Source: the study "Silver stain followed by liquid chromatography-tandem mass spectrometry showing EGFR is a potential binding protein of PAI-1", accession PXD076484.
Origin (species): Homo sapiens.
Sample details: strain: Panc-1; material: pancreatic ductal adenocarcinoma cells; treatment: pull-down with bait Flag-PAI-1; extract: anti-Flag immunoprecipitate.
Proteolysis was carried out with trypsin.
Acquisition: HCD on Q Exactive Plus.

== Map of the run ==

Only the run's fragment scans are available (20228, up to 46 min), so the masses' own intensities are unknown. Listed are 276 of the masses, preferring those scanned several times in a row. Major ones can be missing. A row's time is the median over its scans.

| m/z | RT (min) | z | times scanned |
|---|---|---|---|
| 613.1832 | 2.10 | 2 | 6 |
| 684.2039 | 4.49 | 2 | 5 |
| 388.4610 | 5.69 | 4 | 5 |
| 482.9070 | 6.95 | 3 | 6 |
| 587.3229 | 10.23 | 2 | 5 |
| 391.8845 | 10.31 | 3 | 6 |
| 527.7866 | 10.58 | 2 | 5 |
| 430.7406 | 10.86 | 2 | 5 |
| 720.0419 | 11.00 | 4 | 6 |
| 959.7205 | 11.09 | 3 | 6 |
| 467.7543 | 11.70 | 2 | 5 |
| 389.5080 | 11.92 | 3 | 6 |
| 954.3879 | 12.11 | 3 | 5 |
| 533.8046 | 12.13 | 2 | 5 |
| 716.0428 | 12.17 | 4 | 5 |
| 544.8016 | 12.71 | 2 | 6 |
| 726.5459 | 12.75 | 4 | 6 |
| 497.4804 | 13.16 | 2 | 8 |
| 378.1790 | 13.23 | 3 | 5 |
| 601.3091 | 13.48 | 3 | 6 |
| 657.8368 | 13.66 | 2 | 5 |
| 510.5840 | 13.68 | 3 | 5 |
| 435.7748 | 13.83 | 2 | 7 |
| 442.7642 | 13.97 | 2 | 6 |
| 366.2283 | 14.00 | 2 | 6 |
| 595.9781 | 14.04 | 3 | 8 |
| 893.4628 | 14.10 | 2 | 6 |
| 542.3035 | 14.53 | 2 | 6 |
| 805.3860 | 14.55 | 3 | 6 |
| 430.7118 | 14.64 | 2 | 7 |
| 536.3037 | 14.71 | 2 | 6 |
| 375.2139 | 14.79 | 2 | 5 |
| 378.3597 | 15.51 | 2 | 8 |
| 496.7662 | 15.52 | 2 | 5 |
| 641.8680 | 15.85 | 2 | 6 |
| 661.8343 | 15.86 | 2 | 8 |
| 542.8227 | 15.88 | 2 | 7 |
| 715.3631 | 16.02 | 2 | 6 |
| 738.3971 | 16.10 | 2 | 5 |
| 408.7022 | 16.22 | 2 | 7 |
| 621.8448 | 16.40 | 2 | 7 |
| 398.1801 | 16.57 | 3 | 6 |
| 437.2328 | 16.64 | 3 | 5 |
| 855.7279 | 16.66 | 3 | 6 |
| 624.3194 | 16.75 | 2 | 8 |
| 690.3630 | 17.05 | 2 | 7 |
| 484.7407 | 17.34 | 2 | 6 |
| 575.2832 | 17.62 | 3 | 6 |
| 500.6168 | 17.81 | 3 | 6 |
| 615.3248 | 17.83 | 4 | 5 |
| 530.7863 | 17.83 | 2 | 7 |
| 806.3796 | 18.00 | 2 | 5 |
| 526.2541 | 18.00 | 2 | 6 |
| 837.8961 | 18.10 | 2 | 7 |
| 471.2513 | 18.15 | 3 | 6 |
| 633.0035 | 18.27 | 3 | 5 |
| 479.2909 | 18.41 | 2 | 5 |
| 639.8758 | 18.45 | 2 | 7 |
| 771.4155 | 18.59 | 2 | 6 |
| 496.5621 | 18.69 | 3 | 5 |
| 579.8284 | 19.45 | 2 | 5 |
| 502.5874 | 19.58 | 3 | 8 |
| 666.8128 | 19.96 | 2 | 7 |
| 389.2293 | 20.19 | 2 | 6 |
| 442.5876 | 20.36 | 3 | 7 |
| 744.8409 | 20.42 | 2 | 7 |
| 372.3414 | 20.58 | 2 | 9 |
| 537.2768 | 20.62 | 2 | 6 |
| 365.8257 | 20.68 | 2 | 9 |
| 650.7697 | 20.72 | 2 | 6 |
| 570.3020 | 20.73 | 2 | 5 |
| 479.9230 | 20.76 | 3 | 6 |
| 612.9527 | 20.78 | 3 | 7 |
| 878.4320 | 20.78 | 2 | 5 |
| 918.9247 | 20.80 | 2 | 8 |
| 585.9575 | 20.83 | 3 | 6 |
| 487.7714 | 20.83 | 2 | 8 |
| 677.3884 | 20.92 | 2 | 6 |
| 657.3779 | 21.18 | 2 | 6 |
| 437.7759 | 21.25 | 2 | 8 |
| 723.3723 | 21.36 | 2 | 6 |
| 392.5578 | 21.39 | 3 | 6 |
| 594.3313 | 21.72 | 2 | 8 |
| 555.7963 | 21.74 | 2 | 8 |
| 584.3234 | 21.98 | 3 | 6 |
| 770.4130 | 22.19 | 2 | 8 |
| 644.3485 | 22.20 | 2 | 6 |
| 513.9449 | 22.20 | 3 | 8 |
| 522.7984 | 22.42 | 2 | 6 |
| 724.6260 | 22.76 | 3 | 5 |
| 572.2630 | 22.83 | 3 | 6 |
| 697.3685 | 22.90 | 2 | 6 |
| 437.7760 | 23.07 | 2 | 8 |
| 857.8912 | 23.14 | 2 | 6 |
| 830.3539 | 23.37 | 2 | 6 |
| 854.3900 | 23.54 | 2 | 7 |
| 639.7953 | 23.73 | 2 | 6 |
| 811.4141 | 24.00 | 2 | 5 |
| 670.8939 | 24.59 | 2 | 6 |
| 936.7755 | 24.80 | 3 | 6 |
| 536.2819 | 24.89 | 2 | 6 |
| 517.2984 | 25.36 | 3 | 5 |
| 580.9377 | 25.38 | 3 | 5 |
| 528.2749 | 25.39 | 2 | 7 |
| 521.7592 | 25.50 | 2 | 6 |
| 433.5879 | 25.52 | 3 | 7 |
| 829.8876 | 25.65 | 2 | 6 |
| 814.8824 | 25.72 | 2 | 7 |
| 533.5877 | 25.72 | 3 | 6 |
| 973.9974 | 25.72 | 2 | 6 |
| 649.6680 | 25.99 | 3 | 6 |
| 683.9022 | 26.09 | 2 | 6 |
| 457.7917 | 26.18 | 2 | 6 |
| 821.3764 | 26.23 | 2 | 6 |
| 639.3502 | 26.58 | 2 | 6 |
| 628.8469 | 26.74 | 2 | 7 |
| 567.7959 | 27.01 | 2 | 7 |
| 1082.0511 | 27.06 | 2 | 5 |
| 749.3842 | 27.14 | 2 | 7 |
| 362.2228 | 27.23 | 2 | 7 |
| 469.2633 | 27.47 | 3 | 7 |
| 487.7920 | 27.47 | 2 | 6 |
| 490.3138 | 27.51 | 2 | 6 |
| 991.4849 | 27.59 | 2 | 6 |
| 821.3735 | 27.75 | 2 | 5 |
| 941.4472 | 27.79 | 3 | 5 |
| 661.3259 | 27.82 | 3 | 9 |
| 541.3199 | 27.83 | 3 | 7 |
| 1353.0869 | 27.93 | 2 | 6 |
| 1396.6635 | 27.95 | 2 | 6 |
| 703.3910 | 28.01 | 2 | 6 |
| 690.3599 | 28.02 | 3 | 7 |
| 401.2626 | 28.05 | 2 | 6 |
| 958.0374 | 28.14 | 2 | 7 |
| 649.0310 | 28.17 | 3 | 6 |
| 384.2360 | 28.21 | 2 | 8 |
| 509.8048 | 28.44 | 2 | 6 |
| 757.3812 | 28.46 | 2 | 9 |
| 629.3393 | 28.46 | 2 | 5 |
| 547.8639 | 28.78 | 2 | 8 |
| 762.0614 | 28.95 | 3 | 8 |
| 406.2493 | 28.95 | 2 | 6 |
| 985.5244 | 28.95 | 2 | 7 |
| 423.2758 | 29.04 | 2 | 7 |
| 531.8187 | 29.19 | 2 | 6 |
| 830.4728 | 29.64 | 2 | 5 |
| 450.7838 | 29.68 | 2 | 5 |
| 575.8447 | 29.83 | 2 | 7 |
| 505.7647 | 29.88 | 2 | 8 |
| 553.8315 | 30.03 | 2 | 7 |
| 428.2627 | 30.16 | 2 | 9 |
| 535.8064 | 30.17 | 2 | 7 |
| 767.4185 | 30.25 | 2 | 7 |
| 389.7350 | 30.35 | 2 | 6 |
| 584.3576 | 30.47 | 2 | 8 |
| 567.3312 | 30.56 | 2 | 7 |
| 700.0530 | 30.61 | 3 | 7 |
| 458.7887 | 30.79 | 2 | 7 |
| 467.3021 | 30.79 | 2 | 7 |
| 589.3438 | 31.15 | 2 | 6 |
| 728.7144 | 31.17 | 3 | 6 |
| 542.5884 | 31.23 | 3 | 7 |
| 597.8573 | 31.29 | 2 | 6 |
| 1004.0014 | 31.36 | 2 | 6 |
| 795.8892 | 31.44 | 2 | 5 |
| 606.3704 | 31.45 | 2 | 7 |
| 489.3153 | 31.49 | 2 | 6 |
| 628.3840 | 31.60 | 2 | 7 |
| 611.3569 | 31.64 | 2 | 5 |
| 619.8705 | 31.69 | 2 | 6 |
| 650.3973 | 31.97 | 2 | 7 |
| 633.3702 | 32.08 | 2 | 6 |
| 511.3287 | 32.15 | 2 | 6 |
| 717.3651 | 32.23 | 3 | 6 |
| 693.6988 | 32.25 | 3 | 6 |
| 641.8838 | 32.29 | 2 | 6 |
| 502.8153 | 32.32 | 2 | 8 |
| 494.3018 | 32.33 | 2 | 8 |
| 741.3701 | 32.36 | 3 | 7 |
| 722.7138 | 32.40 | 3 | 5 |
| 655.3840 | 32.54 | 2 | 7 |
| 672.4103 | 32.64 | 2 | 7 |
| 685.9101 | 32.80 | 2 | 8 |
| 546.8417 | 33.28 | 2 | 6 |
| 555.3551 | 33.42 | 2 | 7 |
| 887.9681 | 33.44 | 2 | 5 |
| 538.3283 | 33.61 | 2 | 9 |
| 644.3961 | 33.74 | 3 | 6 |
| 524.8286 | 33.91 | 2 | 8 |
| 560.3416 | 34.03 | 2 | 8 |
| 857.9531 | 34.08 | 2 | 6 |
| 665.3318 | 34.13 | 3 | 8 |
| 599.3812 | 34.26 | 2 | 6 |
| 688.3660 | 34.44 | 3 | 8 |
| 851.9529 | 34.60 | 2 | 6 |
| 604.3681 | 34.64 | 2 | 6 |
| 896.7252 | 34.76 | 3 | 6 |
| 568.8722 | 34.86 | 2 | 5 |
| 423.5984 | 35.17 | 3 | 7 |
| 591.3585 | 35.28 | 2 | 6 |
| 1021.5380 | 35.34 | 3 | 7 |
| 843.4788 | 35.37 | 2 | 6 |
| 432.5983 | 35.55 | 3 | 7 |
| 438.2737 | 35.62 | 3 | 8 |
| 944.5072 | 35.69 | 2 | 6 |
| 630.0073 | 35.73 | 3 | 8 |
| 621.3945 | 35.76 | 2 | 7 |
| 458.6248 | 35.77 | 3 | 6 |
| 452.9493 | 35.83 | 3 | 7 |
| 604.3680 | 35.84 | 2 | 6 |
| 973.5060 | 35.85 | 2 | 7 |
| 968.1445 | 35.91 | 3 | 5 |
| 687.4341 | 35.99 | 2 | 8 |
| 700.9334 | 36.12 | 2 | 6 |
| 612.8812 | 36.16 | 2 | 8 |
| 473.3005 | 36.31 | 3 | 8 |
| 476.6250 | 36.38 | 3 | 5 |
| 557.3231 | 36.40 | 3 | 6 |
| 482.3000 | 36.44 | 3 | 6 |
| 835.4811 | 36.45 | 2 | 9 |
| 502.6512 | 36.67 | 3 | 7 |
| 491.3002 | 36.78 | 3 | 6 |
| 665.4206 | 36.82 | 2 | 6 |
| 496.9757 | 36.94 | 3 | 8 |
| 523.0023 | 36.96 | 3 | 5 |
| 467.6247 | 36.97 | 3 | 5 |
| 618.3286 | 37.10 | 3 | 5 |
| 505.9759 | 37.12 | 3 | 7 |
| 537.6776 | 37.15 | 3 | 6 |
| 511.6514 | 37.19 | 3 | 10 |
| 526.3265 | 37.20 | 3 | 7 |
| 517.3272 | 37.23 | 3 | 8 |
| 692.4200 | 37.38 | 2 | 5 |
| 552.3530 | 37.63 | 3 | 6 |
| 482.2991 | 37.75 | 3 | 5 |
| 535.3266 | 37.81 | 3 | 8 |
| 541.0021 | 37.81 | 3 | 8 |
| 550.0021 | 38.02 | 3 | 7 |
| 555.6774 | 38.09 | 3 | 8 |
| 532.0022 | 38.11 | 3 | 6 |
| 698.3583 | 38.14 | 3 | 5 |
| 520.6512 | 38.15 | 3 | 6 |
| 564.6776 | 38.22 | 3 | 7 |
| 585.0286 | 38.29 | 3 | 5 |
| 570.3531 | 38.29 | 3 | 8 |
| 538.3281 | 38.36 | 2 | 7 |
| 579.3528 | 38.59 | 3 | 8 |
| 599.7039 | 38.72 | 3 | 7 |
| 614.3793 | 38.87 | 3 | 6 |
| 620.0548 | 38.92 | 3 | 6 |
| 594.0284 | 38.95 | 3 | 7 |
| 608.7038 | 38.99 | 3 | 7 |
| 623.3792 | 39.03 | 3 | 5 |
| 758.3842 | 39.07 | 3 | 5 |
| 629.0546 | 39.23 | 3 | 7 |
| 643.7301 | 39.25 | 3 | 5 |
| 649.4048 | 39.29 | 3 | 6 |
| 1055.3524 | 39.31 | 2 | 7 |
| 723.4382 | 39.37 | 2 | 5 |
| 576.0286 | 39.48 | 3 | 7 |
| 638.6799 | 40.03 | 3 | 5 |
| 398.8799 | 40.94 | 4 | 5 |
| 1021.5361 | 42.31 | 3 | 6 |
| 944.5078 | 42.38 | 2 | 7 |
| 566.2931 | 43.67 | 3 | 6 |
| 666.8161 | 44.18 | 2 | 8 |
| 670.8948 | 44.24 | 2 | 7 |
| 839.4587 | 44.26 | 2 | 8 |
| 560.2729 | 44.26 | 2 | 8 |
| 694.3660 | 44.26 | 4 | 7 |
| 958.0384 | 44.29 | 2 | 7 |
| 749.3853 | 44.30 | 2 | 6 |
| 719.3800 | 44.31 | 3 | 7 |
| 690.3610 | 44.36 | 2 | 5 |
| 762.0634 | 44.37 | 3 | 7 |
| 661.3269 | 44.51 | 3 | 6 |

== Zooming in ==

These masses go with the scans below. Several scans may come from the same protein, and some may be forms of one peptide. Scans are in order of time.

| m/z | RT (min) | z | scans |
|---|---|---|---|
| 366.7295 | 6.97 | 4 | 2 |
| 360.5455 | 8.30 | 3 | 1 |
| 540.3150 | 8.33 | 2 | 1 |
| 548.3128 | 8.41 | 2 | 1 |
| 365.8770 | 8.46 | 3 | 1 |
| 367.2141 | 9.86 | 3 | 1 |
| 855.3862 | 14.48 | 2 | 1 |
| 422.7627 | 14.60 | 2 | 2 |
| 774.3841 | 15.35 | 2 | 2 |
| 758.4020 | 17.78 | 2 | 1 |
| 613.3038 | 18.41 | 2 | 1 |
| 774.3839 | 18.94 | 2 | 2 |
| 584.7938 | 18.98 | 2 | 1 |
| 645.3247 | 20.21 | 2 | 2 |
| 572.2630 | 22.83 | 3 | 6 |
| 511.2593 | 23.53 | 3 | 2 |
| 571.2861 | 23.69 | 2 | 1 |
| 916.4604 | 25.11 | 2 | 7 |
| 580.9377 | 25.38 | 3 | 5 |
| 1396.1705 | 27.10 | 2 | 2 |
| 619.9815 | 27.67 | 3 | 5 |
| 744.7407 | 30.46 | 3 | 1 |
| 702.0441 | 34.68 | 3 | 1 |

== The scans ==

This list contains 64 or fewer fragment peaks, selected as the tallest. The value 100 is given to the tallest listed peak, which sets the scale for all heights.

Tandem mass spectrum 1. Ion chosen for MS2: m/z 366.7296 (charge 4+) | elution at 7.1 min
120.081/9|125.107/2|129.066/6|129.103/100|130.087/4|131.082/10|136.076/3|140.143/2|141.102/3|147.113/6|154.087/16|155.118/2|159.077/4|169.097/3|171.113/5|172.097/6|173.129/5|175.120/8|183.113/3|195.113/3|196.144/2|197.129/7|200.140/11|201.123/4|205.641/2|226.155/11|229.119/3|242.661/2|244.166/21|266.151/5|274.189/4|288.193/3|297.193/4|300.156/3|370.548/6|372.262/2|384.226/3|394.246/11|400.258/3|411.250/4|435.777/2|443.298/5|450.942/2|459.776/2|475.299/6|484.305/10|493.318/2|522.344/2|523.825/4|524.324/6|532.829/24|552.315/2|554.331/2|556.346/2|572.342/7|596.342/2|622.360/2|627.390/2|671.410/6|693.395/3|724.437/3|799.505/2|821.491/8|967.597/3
Best hit: LSAKPPAKVEAKPK
P(correct): 99%
From: Non-histone chromosomal protein HMG-14 (HMGN1, P05114)
Peak annotations:
y1 147.113
y2 244.166
y3 372.262
y4 443.298
y5 572.342
y6 671.410
y7 799.505
y8^2+ 435.777
y9 967.597
y9^2+ 484.305
y10^2+ 532.829
y13^3+ 450.942
b2 201.123
b4 400.258
y1-H2O 129.103
y1-NH3 130.087
y2-H2O 226.155
y5-H2O 554.331
y9-H2O^2+ 475.299
y10-H2O^2+ 523.825
b2-H2O 183.113
a2 173.129
internal PPA 266.151
internal AKP 297.193
internal VEA 300.156
internal SAKP 384.226
internal AKPP 394.246
internal PPAKV 493.318
internal PAKVEA 596.342
internal PPAKVE 622.360

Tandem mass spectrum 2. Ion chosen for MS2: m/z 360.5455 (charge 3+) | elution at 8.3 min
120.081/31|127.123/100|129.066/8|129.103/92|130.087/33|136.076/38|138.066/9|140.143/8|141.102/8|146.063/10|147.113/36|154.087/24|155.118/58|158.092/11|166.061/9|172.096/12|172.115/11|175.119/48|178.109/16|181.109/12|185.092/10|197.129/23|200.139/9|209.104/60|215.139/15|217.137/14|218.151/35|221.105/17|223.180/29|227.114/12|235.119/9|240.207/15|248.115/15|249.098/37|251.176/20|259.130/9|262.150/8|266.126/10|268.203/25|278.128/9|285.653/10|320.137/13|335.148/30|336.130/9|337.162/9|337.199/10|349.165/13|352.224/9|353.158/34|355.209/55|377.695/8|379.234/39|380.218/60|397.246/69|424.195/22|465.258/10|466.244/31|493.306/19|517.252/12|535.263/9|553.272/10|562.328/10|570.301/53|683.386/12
Best hit: (+26)-KIEISQHAK
P(correct): 90%
From: Large ribosomal subunit protein eL43 (RPL37A, P61513)
Peak annotations:
y1 147.113
y2 218.151
y3 355.209
y3^2+ 178.109
y5 570.301
y5^2+ 285.653
y6 683.386
b1 155.118
b2 268.203
b3 397.246
y1-H2O 129.103
y1-NH3 130.087
y2-H2O 200.139
y3-H2O 337.199
y4-H2O 465.258
y4-NH3 466.244
y5-NH3 553.272
b2-NH3 251.176
b3-H2O 379.234
b3-NH3 380.218
b4-NH3 493.306
a1 127.123
a2 240.207
internal HA-CO 181.109
internal HA 209.104
internal QH 266.126
internal SQH-H2O 335.148
internal QHA 337.162
internal SQH 353.158
internal SQHA 424.195

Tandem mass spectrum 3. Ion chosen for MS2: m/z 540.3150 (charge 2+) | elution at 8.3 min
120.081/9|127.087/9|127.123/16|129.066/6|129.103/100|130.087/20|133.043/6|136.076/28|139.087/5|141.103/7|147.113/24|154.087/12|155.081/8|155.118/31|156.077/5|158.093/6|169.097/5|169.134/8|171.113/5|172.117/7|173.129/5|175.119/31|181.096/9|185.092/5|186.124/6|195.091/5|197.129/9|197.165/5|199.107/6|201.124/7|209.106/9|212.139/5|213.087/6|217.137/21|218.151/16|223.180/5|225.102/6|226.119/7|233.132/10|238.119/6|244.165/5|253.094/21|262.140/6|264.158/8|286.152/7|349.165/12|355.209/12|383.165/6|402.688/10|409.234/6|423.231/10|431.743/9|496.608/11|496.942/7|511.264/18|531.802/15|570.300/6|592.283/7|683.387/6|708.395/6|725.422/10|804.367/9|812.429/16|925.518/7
Same neutral mass as scan 2, in a different charge state and at about the same time. Shared peaks include that scan's b1, y1, y2, y3, y5 and y6.
Best hit: (+26)-KIEISQHAK
P(correct): 90%
From: Large ribosomal subunit protein eL43 (RPL37A, P61513)
Peak annotations:
y1 147.113
y2 218.151
y3 355.209
y5 570.300
y6 683.387
y7 812.429
y8 925.518
b1 155.118
b6 725.422
b7^2+ 431.743
y1-H2O 129.103
y1-NH3 130.087
y2-NH3 201.124
b6-NH3 708.395
b7-NH3^2+ 423.231
a1 127.123
precursor-NH3^2+ 531.802

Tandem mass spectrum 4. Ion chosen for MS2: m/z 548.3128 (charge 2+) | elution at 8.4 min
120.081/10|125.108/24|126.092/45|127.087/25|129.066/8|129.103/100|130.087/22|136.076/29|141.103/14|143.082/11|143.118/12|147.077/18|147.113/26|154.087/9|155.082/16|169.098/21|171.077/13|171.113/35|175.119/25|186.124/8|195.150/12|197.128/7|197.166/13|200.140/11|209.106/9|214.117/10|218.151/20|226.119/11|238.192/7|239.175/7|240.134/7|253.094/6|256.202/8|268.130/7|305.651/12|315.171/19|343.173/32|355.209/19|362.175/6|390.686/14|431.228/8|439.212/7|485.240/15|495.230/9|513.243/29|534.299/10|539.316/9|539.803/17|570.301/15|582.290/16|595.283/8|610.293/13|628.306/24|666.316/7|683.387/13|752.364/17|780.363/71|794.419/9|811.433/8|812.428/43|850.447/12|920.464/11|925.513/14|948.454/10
Against scan 3, the neutral mass is about 16.00 Da heavier. Recurring here: that scan's y1, y2, y3, y5, y6, y7 and y8. Shifted by that mass: that scan's b1 to 171.113.
Best hit: (ac)-KIEISQHAK
P(correct): 90%
From: Large ribosomal subunit protein eL43 (RPL37A, P61513)
Peak annotations:
y1 147.113
y2 218.151
y3 355.209
y5 570.301
y6 683.387
y7 812.428
y8 925.513
b1 171.113
y1-H2O 129.103
y1-NH3 130.087
y2-H2O 200.140
y7-H2O 794.419
b7-NH3^2+ 431.228
a1 143.118
a2 256.202
precursor-NH3^2+ 539.803

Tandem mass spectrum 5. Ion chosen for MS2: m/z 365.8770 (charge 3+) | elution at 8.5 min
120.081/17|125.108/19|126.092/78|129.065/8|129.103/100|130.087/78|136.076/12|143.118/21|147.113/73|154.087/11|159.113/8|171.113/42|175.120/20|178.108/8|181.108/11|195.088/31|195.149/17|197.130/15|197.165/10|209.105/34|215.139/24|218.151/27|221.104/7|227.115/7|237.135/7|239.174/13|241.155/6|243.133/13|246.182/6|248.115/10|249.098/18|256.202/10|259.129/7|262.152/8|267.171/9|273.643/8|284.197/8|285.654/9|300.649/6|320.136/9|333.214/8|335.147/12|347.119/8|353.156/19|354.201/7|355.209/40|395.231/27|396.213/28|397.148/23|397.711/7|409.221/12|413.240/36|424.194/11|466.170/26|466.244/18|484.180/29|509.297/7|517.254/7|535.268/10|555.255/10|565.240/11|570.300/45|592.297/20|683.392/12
The same neutral mass as scan 4, at another charge and at about the same time. Shared peaks include scan 4's b1, y1, y2, y3 and y5.
Best hit: (ac)-KIEISQHAK
P(correct): 90%
From: Large ribosomal subunit protein eL43 (RPL37A, P61513)
Peak annotations:
y1 147.113
y2 218.151
y3 355.209
y3^2+ 178.108
y5 570.300
y5^2+ 285.654
b1 171.113
b2 284.197
b3 413.240
y1-H2O 129.103
y1-NH3 130.087
y4-NH3 466.244
y7-H2O^2+ 397.711
b2-NH3 267.171
b3-H2O 395.231
b3-NH3 396.213
b4-NH3 509.297
a1 143.118
a2 256.202
internal HA-CO 181.108
internal HA 209.105
internal IE-CO 215.139
internal IE 243.133
internal SQH-H2O 335.147
internal SQH 353.156
internal SQHA 424.194

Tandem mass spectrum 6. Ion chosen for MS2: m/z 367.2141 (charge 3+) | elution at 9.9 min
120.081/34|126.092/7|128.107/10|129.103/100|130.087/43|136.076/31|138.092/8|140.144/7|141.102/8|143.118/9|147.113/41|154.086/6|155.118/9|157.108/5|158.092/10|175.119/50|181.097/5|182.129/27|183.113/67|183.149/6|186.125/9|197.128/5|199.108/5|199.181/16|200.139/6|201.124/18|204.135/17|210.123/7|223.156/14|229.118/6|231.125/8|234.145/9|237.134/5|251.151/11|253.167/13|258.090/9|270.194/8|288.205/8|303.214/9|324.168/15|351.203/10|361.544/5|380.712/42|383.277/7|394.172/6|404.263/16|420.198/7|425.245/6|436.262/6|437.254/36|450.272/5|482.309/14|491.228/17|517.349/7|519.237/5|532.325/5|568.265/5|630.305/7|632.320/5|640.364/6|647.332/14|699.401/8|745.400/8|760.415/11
Best hit: LDGKHVVFGK
P(correct): 99%
From: Peptidyl-prolyl cis-trans isomerase A (PPIA, P62937) (or a close relative)
Peak annotations:
y1 147.113
y2 204.135
y3 351.203
y4 450.272
y8^2+ 436.262
b2 229.118
y1-H2O 129.103
y1-NH3 130.087
y2-H2O 186.125
b4-NH3^2+ 199.108
a2 201.124
F immonium 120.081

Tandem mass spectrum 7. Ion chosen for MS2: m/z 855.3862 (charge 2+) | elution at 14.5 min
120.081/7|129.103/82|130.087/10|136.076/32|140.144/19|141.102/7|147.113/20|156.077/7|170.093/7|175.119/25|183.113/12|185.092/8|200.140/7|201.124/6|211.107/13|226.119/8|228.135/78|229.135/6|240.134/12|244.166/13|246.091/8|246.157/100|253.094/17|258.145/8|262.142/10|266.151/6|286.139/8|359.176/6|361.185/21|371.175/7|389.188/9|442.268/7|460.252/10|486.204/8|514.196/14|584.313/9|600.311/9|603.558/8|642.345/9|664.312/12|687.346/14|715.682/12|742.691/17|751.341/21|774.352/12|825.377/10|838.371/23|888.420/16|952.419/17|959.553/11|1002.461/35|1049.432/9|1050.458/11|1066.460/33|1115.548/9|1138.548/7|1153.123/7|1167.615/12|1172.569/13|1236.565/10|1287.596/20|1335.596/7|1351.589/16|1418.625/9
Best hit: INMN(deam)GINNSSGM(ox)VDAR
P(correct): 99%
From: Ubiquitin-conjugating enzyme E2 variant 2 (UBE2V2, Q15819)
Peak annotations:
y1 175.119
y2 246.157
y3 361.185
y4 460.252
y6 664.312
y7 751.341
y8 838.371
y9 952.419
y10 1066.460
y12 1236.565
y13 1351.589
b2 228.135
b3 359.176
y6-CH4SO 600.311
y7-CH4SO 687.346
y9-CH4SO 888.420
y10-CH4SO 1002.461
y10-NH3 1049.432
y11-CH4SO 1115.548
y12-CH4SO 1172.569
y13-CH4SO 1287.596
b2-NH3 211.107
b5-NH3 514.196
a2 200.140
internal NM 246.091
internal N(deam)GI 286.139

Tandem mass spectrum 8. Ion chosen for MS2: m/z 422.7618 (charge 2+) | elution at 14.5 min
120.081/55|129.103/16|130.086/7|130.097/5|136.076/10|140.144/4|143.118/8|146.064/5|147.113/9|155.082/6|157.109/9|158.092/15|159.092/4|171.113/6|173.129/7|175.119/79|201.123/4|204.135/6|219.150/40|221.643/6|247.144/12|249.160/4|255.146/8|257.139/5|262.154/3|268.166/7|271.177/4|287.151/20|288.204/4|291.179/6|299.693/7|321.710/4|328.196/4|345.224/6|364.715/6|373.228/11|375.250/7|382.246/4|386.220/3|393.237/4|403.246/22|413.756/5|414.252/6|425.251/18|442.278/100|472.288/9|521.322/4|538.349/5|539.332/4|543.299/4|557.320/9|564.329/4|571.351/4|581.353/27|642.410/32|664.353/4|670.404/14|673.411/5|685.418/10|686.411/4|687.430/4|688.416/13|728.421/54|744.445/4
Best hit: RLVMGLR
P(correct): 75%
Not ruled out: GVRIMIR (20%)
From: Selenocysteine insertion sequence-binding protein 2-like (SECISBP2L, Q93073), if the peptide is right
Peak annotations, assuming the first:
y1 175.119
y2 288.204
y3 345.224
y6 688.416
b5 557.320
b6 670.404
y1-H2O 157.109
y1-NH3 158.092
y2-NH3 271.177
y3-NH3 328.196
a6 642.410
precursor-H2O^2+ 413.756
precursor-NH3^2+ 414.252

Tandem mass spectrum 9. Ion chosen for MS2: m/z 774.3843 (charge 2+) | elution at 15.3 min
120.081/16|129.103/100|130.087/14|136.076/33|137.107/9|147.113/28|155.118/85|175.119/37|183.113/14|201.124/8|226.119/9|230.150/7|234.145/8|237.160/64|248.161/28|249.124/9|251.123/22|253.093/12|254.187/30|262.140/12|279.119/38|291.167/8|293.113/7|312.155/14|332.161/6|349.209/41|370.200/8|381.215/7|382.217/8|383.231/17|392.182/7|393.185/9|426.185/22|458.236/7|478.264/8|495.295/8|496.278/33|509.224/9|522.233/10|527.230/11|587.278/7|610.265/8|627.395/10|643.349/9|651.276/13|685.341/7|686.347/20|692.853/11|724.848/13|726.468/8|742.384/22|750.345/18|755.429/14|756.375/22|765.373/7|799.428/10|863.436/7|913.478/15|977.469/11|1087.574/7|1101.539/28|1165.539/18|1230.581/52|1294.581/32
Best hit: (+26)-VKEGMNIVEAM(ox)ER
P(correct): 85%
From: Peptidyl-prolyl cis-trans isomerase A (PPIA, P62937)
Peak annotations:
y1 175.119
y4 522.233
y5 651.276
y6 750.345
y7 863.436
y8 977.469
y10 1165.539
y11 1294.581
b2 254.187
b3 383.231
b6 685.341
y4-CH4SO 458.236
y5-CH4SO 587.278
y6-CH4SO 686.347
y7-CH4SO 799.428
y8-CH4SO 913.478
y10-CH4SO 1101.539
y11-CH4SO 1230.581
b2-NH3 237.160
precursor-CH4SO^2+ 742.384
precursor-H2O^2+ 765.373

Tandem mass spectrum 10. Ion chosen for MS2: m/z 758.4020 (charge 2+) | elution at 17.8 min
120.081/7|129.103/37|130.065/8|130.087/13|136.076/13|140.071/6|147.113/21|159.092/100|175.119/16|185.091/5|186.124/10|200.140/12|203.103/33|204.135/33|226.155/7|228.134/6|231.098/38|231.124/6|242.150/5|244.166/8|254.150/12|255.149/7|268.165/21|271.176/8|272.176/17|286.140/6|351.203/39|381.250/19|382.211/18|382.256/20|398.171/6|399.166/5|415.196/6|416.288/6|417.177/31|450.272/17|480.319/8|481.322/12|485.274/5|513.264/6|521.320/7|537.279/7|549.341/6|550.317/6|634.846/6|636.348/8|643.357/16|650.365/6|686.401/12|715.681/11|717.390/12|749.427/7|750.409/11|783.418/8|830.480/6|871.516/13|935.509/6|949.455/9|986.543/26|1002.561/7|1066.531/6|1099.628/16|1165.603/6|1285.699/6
Relative to scan 6, the neutral mass is about 416.17 Da heavier. The peaks in common include that scan's y1, y2, y3 and y4.
Best hit: TEWLDGKHVVFGK
P(correct): 99%
From: Peptidyl-prolyl cis-trans isomerase A (PPIA, P62937)
Peak annotations:
y1 147.113
y2 204.135
y3 351.203
y4 450.272
y5 549.341
y6 686.401
y8 871.516
y9 986.543
y10 1099.628
y10^2+ 550.317
y11 1285.699
y11^2+ 643.357
b2 231.098
b3 417.177
b9 1066.531
b10 1165.603
y1-H2O 129.103
y1-NH3 130.087
y2-H2O 186.124
y11-NH3^2+ 634.846
b3-H2O 399.166
b8-H2O 949.455
a2 203.103
internal LDG 286.140
internal WLD 415.196
F immonium 120.081
W immonium 159.092

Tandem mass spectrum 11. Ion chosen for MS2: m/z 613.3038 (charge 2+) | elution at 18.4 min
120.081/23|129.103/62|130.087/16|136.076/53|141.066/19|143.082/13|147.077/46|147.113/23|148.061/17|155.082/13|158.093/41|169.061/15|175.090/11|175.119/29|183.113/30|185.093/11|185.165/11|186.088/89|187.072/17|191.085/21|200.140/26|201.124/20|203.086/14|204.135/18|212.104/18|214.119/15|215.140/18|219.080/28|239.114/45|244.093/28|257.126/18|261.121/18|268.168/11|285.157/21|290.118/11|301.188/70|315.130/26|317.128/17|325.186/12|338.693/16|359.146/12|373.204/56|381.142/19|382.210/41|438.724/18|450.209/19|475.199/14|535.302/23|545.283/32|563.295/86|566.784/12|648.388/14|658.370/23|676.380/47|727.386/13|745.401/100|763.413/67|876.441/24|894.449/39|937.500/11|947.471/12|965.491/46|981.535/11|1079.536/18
Best hit: HTGPGILSMANAG
P(correct): 99%
From: Peptidyl-prolyl cis-trans isomerase A (PPIA, P62937)
Peak annotations:
y2 147.077
y3 261.121
b2 239.114
b5 450.209
b6 563.295
b7 676.380
b7^2+ 338.693
b8 763.413
b8^2+ 382.210
b9 894.449
b10 965.491
b11 1079.536
y3-NH3 244.093
y4-NH3 315.130
b6-H2O 545.283
b7-H2O 658.370
b8-H2O 745.401
b8-H2O^2+ 373.204
b9-H2O 876.441
b9-H2O^2+ 438.724
b10-H2O 947.471
b12-H2O^2+ 566.784
a6 535.302
a7 648.388
a10 937.500
internal GP 155.082
internal AN-CO 158.093
internal MA-CO 175.090
internal LS-H2O 183.113
internal AN 186.088
internal SM-CO 191.085
internal LS 201.124
internal MA 203.086
internal GPG 212.104
internal SM 219.080
internal ANA 257.126
internal PGI 268.168
internal SMA 290.118
internal MAN 317.128
internal GPGI 325.186

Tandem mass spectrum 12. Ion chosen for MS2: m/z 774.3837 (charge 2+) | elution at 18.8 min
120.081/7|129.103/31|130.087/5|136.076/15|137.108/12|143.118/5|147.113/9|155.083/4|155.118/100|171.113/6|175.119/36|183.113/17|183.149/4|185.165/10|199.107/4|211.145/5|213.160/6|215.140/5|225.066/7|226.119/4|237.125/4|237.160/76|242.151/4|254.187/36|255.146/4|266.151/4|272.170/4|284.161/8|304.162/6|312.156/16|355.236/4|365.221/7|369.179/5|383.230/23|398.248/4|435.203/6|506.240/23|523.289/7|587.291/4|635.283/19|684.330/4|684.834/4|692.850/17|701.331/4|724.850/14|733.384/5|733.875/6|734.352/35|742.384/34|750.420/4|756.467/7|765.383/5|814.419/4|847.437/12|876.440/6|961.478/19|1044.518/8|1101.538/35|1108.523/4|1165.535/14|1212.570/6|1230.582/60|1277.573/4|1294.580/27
Same precursor as scan 9, but 4 min later. A modification may sit on another residue here, which would move the fragments between the two sites. Shared peaks include scan 9's b2, b3, y1, y10 and y11.
Best hit: (+26)-VKEGM(ox)NIVEAMER
P(correct): 80%
From: Peptidyl-prolyl cis-trans isomerase A (PPIA, P62937), if the peptide is right
Peak annotations:
y1 175.119
y2 304.162
y3 435.203
y4 506.240
y5 635.283
y6 734.352
y7 847.437
y8 961.478
y9 1108.523
y10 1165.535
y11 1294.580
b2 254.187
b3 383.230
b5 587.291
b6 701.331
b7 814.419
y9-CH4SO 1044.518
y10-CH4SO 1101.538
y11-CH4SO 1230.582
b2-NH3 237.160
b3-H2O 365.221
b5-CH4SO 523.289
b7-CH4SO 750.420
a3 355.236
precursor-CH4SO^2+ 742.384
precursor-H2O^2+ 765.383
internal IV-CO 185.165
internal IV 213.160

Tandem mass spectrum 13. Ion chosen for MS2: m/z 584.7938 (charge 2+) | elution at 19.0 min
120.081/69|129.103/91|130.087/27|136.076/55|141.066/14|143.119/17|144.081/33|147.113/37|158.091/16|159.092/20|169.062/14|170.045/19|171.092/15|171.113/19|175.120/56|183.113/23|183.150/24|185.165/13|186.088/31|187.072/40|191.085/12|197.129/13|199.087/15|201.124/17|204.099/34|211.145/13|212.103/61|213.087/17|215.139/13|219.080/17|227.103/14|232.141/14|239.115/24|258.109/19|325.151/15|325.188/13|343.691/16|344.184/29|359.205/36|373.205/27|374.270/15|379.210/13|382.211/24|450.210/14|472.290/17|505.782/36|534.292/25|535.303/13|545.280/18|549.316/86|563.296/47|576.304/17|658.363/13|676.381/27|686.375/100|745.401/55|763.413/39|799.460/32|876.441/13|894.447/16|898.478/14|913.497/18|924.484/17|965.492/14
Relative to scan 11, this peptide measures about 57.02 Da lighter. Recurring here: that scan's b2, b5, b6, b7, b8, b8^2+, b9 and b10. Moved by the same mass: that scan's y3 to 204.099 (y2 here).
Best hit: HTGPGILSMANA
P(correct): 99%
From: Peptidyl-prolyl cis-trans isomerase A (PPIA, P62937)
Peak annotations:
y2 204.099
b2 239.115
b5 450.210
b6 563.296
b7 676.381
b8 763.413
b8^2+ 382.211
b9 894.447
b10 965.492
y2-H2O 186.088
y2-NH3 187.072
y3-NH3 258.109
b6-H2O 545.280
b8-H2O 745.401
b8-H2O^2+ 373.205
b9-H2O 876.441
a6 535.303
internal GPG 212.103
internal GPGI 325.188

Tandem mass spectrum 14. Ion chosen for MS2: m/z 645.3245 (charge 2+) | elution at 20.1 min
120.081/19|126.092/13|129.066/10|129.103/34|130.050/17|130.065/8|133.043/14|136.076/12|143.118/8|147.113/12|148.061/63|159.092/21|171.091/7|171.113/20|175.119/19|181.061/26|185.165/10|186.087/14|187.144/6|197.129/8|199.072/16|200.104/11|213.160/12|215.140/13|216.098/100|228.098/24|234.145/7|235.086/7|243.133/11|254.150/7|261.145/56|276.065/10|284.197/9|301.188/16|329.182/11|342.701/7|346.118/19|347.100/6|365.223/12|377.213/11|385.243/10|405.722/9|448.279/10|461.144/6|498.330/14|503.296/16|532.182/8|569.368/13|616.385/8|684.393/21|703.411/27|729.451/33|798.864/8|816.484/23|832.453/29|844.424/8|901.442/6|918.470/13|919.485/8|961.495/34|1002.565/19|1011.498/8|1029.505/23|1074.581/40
Best hit: (ac)-KITIADC(cam)GQLE
P(correct): 85%
From: Peptidyl-prolyl cis-trans isomerase A (PPIA, P62937)
Peak annotations:
y1 148.061
y2 261.145
b1 171.113
b2 284.197
b3 385.243
b4 498.330
b5 569.368
b6 684.393
b6^2+ 342.701
b7 844.424
b8 901.442
b9 1029.505
y1-H2O 130.050
y2-H2O 243.133
b9-H2O 1011.498
a1 143.118
internal C(cam)GQ 346.118
internal ADC(cam) 347.100
internal DC(cam)GQ 461.144
C(cam) immonium 133.043

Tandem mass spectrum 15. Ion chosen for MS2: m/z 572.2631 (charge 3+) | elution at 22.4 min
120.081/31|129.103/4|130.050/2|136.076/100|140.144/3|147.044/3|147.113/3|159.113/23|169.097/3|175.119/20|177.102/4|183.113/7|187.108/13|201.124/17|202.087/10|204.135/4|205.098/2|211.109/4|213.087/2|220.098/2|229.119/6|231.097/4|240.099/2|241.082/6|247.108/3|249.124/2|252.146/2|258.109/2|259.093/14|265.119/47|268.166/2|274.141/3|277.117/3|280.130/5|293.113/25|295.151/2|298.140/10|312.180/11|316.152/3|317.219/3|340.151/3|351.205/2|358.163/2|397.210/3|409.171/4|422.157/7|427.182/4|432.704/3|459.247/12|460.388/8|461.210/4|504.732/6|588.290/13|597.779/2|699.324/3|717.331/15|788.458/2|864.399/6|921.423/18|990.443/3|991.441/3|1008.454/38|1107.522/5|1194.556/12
Best hit: YEEVSVSGFEEFHR
P(correct): 99%
From: Thioredoxin domain-containing protein 17 (TXNDC17, Q9BRA2)
Peak annotations:
y1 175.119
y2 312.180
y3 459.247
y4 588.290
y5 717.331
y6 864.399
y6^2+ 432.704
y7 921.423
y7^2+ 461.210
y8 1008.454
y8^2+ 504.732
y9 1107.522
y10 1194.556
y10^2+ 597.779
b2 293.113
b3 422.157
y2-NH3 295.151
y5-H2O 699.324
y8-H2O 990.443
a2 265.119
internal VS-CO 159.113
internal VS-H2O 169.097
internal GF-CO 177.102
internal VS 187.108
internal EV-CO 201.124
internal GF 205.098
internal EV-H2O 211.109
internal EV 229.119
internal EE-CO 231.097
internal EE-H2O 241.082
internal FE-CO 249.124
internal EE 259.093
internal SVS 274.141
internal FE 277.117
internal EVS-H2O 298.140
internal EVS 316.152
internal EEV-H2O 340.151
internal EEV 358.163
F immonium 120.081
Y immonium 136.076
y8-H2O 13C 991.441

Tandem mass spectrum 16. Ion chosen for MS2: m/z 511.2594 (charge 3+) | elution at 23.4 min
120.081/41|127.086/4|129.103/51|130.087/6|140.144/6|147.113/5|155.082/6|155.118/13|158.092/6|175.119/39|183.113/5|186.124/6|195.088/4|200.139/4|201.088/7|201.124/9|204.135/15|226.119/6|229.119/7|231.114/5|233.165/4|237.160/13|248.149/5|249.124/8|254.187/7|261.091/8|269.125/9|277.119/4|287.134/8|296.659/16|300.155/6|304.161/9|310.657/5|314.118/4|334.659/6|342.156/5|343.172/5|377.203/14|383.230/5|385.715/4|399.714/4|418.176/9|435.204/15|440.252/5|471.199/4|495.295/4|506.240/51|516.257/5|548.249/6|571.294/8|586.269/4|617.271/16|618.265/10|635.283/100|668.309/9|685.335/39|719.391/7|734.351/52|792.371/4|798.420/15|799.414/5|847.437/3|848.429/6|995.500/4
Against scan 9, this peptide measures about 16.00 Da lighter. The peaks in common include that scan's b2, b3, b6 and y1. Shifted by that mass: that scan's y4 to 506.240, y5 to 635.283, y6 to 734.351, y7 to 847.437.
Best hit: (+26)-VKEGMNIVEAMER
P(correct): 85%
From: Peptidyl-prolyl cis-trans isomerase A (PPIA, P62937)
Peak annotations:
y1 175.119
y2 304.161
y3 435.204
y4 506.240
y5 635.283
y6 734.351
y7 847.437
b2 254.187
b3 383.230
b4 440.252
b5 571.294
b6 685.335
b6^2+ 343.172
b7 798.420
b7^2+ 399.714
y1-NH3 158.092
y2-NH3 287.134
y3-NH3 418.176
y5-H2O 617.271
b2-NH3 237.160
b3-H2O^2+ 183.113
b6-NH3 668.309
b6-NH3^2+ 334.659
internal EA 201.088
internal VE-CO 201.124
internal VE 229.119
internal ME 261.091
internal VEA 300.155

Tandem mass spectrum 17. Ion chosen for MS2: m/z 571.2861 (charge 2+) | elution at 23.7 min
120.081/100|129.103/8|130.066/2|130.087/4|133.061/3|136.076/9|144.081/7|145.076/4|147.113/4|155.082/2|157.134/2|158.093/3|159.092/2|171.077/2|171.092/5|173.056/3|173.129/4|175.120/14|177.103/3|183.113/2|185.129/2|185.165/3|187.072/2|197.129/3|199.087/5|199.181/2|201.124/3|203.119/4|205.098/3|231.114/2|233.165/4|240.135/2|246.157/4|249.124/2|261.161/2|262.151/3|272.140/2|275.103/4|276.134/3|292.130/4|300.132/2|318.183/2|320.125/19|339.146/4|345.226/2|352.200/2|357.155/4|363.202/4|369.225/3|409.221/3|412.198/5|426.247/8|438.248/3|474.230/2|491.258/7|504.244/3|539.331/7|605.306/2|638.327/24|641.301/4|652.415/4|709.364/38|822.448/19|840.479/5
Best hit: DGFLAFQTSR
P(correct): 99%
From: Trafficking protein particle complex subunit 1 (TRAPPC1, Q9Y5R8)
Peak annotations:
y1 175.120
y2 262.151
y3 363.202
y4 491.258
y5 638.327
y6 709.364
y7 822.448
b2 173.056
b3 320.125
b5 504.244
y1-NH3 158.093
y4-NH3 474.230
a3 292.130
internal LA-CO 157.134
internal GF-CO 177.103
internal LA 185.129
internal GF 205.098
internal FL-CO 233.165
internal FL 261.161
internal FQ 276.134
internal GFL 318.183
F immonium 120.081

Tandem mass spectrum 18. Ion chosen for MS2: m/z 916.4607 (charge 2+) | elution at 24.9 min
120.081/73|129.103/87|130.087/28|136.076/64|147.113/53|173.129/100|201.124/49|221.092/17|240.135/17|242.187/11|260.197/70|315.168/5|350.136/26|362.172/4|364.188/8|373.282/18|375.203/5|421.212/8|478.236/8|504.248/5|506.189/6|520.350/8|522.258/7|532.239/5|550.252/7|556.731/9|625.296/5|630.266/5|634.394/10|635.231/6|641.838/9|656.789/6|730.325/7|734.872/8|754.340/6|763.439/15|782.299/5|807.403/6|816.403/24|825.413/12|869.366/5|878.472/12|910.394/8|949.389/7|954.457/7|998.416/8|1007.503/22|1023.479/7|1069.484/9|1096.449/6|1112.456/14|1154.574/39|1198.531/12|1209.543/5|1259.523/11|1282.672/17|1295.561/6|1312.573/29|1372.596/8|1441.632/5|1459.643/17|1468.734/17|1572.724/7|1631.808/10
Best hit: SIYGEKFEDENFILK
P(correct): 99%
From: Peptidyl-prolyl cis-trans isomerase A (PPIA, P62937)
Peak annotations:
y1 147.113
y2 260.197
y3 373.282
y4 520.350
y5 634.394
y6 763.439
y7 878.472
y8 1007.503
y9 1154.574
y10 1282.672
y10^2+ 641.838
y12 1468.734
y12^2+ 734.872
y13 1631.808
y13^2+ 816.403
b2 201.124
b3 364.188
b4 421.212
b5 550.252
b7 825.413
b8 954.457
b9 1069.484
b10 1198.531
b11 1312.573
b11^2+ 656.789
b12 1459.643
b12^2+ 730.325
b13 1572.724
y1-H2O 129.103
y1-NH3 130.087
y2-H2O 242.187
b5-H2O 532.239
b7-H2O 807.403
b12-H2O 1441.632
a2 173.129
a5 522.258
internal YG 221.092
internal GEK 315.168
internal YGE 350.136
internal NFI 375.203
internal ENFI 504.248
internal DENF 506.189
F immonium 120.081
Y immonium 136.076

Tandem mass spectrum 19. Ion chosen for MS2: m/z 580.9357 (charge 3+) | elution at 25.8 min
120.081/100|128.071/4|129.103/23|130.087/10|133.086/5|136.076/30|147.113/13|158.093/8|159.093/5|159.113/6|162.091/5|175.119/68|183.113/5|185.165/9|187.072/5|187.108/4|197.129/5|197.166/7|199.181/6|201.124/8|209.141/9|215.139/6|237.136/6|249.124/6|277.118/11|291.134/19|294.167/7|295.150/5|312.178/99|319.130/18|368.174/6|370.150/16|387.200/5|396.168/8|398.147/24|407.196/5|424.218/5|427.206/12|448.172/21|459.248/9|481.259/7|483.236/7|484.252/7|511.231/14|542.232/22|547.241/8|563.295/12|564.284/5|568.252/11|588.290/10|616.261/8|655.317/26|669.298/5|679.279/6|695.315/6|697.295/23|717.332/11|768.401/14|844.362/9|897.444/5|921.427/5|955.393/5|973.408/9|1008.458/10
Compared with scan 15, this peptide measures about 26.02 Da heavier. The peaks in common include scan 15's y1, y2, y3, y4, y5, y7 and y8. Shifted by that mass: that scan's b2 to 319.130, b3 to 448.172.
Best hit: (+26)-YEEVSVSGFEEFHR
P(correct): 90%
From: Thioredoxin domain-containing protein 17 (TXNDC17, Q9BRA2)
Peak annotations:
y1 175.119
y2 312.178
y3 459.248
y4 588.290
y5 717.332
y7 921.427
y8 1008.458
b2 319.130
b3 448.172
b4 547.241
y1-NH3 158.093
y2-H2O 294.167
y2-NH3 295.150
b5-H2O 616.261
a1 162.091
a2 291.134
internal VS-CO 159.113
internal VS 187.108
internal FE-CO 249.124
internal FE 277.118
F immonium 120.081
Y immonium 136.076

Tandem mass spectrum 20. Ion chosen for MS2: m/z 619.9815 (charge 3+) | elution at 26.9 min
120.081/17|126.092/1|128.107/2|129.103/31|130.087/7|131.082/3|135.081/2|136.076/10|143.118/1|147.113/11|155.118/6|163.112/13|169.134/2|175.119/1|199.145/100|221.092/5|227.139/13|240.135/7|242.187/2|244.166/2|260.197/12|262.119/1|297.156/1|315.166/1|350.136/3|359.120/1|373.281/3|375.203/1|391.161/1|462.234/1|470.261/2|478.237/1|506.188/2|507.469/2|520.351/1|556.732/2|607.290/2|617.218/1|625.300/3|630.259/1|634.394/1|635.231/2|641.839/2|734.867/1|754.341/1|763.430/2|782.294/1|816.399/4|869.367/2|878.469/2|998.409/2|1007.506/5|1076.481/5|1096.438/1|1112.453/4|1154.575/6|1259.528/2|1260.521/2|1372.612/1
Relative to scan 18, this peptide measures about 26.02 Da heavier. Recurring here: that scan's y5, y6, y7, y8, y9, y10^2+, y12^2+ and y13^2+. Moved by the same mass: scan 18's b2 to 227.139.
Best hit: (+26)-SIYGEKFEDENFILK
P(correct): 85%
From: Peptidyl-prolyl cis-trans isomerase A (PPIA, P62937)
Peak annotations:
y1 147.113
y2 260.197
y3 373.281
y4 520.351
y5 634.394
y6 763.430
y7 878.469
y8 1007.506
y9 1154.575
y10^2+ 641.839
y12^2+ 734.867
y13^2+ 816.399
b2 227.139
y1-H2O 129.103
y1-NH3 130.087
y2-H2O 242.187
a2 199.145
internal YG 221.092
internal NF 262.119
internal GEK-H2O 297.156
internal GEK 315.166
internal YGE 350.136
internal DEN 359.120
internal NFI 375.203
internal ENF 391.161
internal GEKF 462.234
internal DENF 506.188
F immonium 120.081
Y immonium 136.076

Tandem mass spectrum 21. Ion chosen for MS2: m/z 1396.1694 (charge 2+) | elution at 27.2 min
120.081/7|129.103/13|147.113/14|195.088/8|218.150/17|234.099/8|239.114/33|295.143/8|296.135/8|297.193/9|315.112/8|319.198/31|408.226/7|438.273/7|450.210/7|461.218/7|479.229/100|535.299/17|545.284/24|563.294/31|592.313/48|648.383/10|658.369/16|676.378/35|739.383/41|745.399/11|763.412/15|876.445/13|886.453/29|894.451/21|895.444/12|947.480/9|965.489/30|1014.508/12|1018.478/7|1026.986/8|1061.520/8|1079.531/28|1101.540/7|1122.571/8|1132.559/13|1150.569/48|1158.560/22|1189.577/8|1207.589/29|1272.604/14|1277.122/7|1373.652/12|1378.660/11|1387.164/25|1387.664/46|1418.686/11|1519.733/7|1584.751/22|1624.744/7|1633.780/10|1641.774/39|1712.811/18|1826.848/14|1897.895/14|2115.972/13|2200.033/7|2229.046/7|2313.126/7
Compared with scan 11, the neutral mass is about 1565.73 Da heavier. Recurring here: that scan's b2, b5, b6, b7, b8, b9, b10 and b11. Moved by the same mass: that scan's y2 to 1712.811 (y16 here), y3 to 1826.848 (y17 here).
Best hit: HTGPGILSMANAGPNTNGSQFFIC(cam)TAK
P(correct): 99%
From: Peptidyl-prolyl cis-trans isomerase A (PPIA, P62937)
Peak annotations:
y1 147.113
y2 218.150
y3 319.198
y4 479.229
y5 592.313
y6 739.383
y7 886.453
y8 1014.508
y9 1101.540
y10 1158.560
y11 1272.604
y12 1373.652
y14 1584.751
y15 1641.774
y16 1712.811
y17 1826.848
y18 1897.895
y20 2115.972
y21 2229.046
y25^2+ 1277.122
b2 239.114
b3 296.135
b5 450.210
b6 563.294
b7 676.378
b8 763.412
b9 894.451
b10 965.489
b11 1079.531
b12 1150.569
b13 1207.589
b15 1418.686
b16 1519.733
b17 1633.780
b21^2+ 1026.986
b22 2200.033
b23 2313.126
y1-H2O 129.103
y4-H2O 461.218
y15-NH3 1624.744
b6-H2O 545.284
b7-H2O 658.369
b8-H2O 745.399
b9-H2O 876.445
b10-H2O 947.480
b11-H2O 1061.520
b12-H2O 1132.559
b13-H2O 1189.577
b21-NH3^2+ 1018.478
a6 535.299
a7 648.383
a12 1122.571
precursor-H2O^2+ 1387.164
precursor-NH3^2+ 1387.664
internal FF 295.143
internal FFI 408.226
F immonium 120.081

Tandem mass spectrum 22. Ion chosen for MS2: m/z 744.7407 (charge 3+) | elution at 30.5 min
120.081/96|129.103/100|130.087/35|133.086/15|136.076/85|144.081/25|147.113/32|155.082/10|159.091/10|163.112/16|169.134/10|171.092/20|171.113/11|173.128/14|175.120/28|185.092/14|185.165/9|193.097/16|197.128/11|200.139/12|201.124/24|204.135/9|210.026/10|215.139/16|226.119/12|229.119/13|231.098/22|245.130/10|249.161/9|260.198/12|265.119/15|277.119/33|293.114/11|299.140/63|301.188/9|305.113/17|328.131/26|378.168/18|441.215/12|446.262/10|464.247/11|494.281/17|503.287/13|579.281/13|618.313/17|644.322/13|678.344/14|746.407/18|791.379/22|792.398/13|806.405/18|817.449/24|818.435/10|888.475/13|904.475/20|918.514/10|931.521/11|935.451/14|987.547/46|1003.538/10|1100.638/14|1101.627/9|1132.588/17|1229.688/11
Best hit: KNIC(cam)QFLVEIGLAKDDQLK
P(correct): 99%
From: Eukaryotic translation initiation factor 1 (EIF1, P41567)
Peak annotations:
y1 147.113
y2 260.198
y4 503.287
y5 618.313
y6 746.407
y7 817.449
y9 987.547
y9^2+ 494.281
y10 1100.638
y11 1229.688
b5 644.322
b7 904.475
b8 1003.538
b9 1132.588
y1-H2O 129.103
y1-NH3 130.087
b2-NH3 226.119
F immonium 120.081

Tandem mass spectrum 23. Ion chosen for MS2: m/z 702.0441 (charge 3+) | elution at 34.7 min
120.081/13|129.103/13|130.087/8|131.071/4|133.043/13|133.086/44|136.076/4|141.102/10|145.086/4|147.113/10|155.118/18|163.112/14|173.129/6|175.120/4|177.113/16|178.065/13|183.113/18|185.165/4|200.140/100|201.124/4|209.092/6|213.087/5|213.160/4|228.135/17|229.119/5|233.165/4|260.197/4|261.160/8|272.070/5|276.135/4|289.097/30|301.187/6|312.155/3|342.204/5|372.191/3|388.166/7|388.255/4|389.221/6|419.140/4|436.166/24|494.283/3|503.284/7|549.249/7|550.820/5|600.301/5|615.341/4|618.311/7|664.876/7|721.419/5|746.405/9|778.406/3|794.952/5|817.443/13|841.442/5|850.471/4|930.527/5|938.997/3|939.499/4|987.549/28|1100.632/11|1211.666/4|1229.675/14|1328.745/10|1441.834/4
Against scan 22, this peptide measures about 128.09 Da lighter. Recurring here: scan 22's y4, y5, y6, y7, y9, y9^2+, y10 and y11.
Best hit: NIC(cam)QFLVEIGLAKDDQLK
P(correct): 99%
From: Eukaryotic translation initiation factor 1 (EIF1, P41567)
Peak annotations:
y1 147.113
y2 260.197
y3 388.255
y4 503.284
y5 618.311
y6 746.405
y7 817.443
y8 930.527
y9 987.549
y9^2+ 494.283
y10 1100.632
y10^2+ 550.820
y11 1229.675
y11^2+ 615.341
y12 1328.745
y12^2+ 664.876
y13 1441.834
y13^2+ 721.419
y14^2+ 794.952
y16^2+ 938.997
b2 228.135
b3 388.166
y1-H2O 129.103
y1-NH3 130.087
y5-H2O 600.301
y11-H2O 1211.666
y15-NH3^2+ 850.471
a2 200.140
internal LV-CO 185.165
internal VE-CO 201.124
internal LV 213.160
internal VE 229.119
internal FL-CO 233.165
internal FL 261.160
internal QF 276.135
internal C(cam)Q 289.097
internal LVE 342.204
internal QFL 389.221
internal C(cam)QF 436.166
internal IC(cam)QF 549.249
F immonium 120.081
C(cam) immonium 133.043
y16^2+ 13C 939.499

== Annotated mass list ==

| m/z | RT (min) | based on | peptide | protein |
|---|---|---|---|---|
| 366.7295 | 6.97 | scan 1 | LSAKPPAKVEAKPK | HMGN1 |
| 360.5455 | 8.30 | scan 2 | (+26)-KIEISQHAK | RPL37A |
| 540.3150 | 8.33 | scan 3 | (+26)-KIEISQHAK | RPL37A |
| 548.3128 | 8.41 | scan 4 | (ac)-KIEISQHAK | RPL37A |
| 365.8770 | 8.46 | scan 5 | (ac)-KIEISQHAK | RPL37A |
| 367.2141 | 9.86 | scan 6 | LDGKHVVFGK | PPIA (or a close relative) |
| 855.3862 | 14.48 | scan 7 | INMN(deam)GINNSSGM(ox)VDAR | UBE2V2 |
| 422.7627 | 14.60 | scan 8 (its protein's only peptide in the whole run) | RLVMGLR (uncertain) | SECISBP2L, if the peptide is right (rests on one peptide) |
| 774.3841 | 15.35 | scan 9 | (+26)-VKEGMNIVEAM(ox)ER | PPIA |
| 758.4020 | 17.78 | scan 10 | TEWLDGKHVVFGK | PPIA |
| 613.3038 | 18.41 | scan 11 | HTGPGILSMANAG | PPIA |
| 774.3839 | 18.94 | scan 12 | (+26)-VKEGM(ox)NIVEAMER (uncertain) | PPIA, if the peptide is right |
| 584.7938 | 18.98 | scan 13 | HTGPGILSMANA | PPIA |
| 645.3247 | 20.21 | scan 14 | (ac)-KITIADC(cam)GQLE | PPIA |
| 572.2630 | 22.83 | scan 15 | YEEVSVSGFEEFHR | TXNDC17 |
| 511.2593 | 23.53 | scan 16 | (+26)-VKEGMNIVEAMER | PPIA |
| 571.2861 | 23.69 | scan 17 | DGFLAFQTSR | TRAPPC1 |
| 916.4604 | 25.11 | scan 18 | SIYGEKFEDENFILK | PPIA |
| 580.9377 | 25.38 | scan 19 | (+26)-YEEVSVSGFEEFHR | TXNDC17 |
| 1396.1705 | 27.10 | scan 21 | HTGPGILSMANAGPNTNGSQFFIC(cam)TAK | PPIA |
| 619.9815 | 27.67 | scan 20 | (+26)-SIYGEKFEDENFILK | PPIA |
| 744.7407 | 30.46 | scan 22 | KNIC(cam)QFLVEIGLAKDDQLK | EIF1 |
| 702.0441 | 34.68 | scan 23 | NIC(cam)QFLVEIGLAKDDQLK | EIF1 |

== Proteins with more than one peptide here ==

- Scans 6, 9, 10, 11, 13, 14, 16, 18, 20 and 21: 8 peptides of Peptidyl-prolyl cis-trans isomerase A (PPIA, P62937). These scans cover residues 77-144 and 155-165 of its 165 residues. 1 of the peptides could also come from a close relative. Scan 12 may belong here too.
- Scans 22 and 23: 2 peptides of Eukaryotic translation initiation factor 1 (EIF1, P41567). These scans cover residues 91-109 of its 113 residues.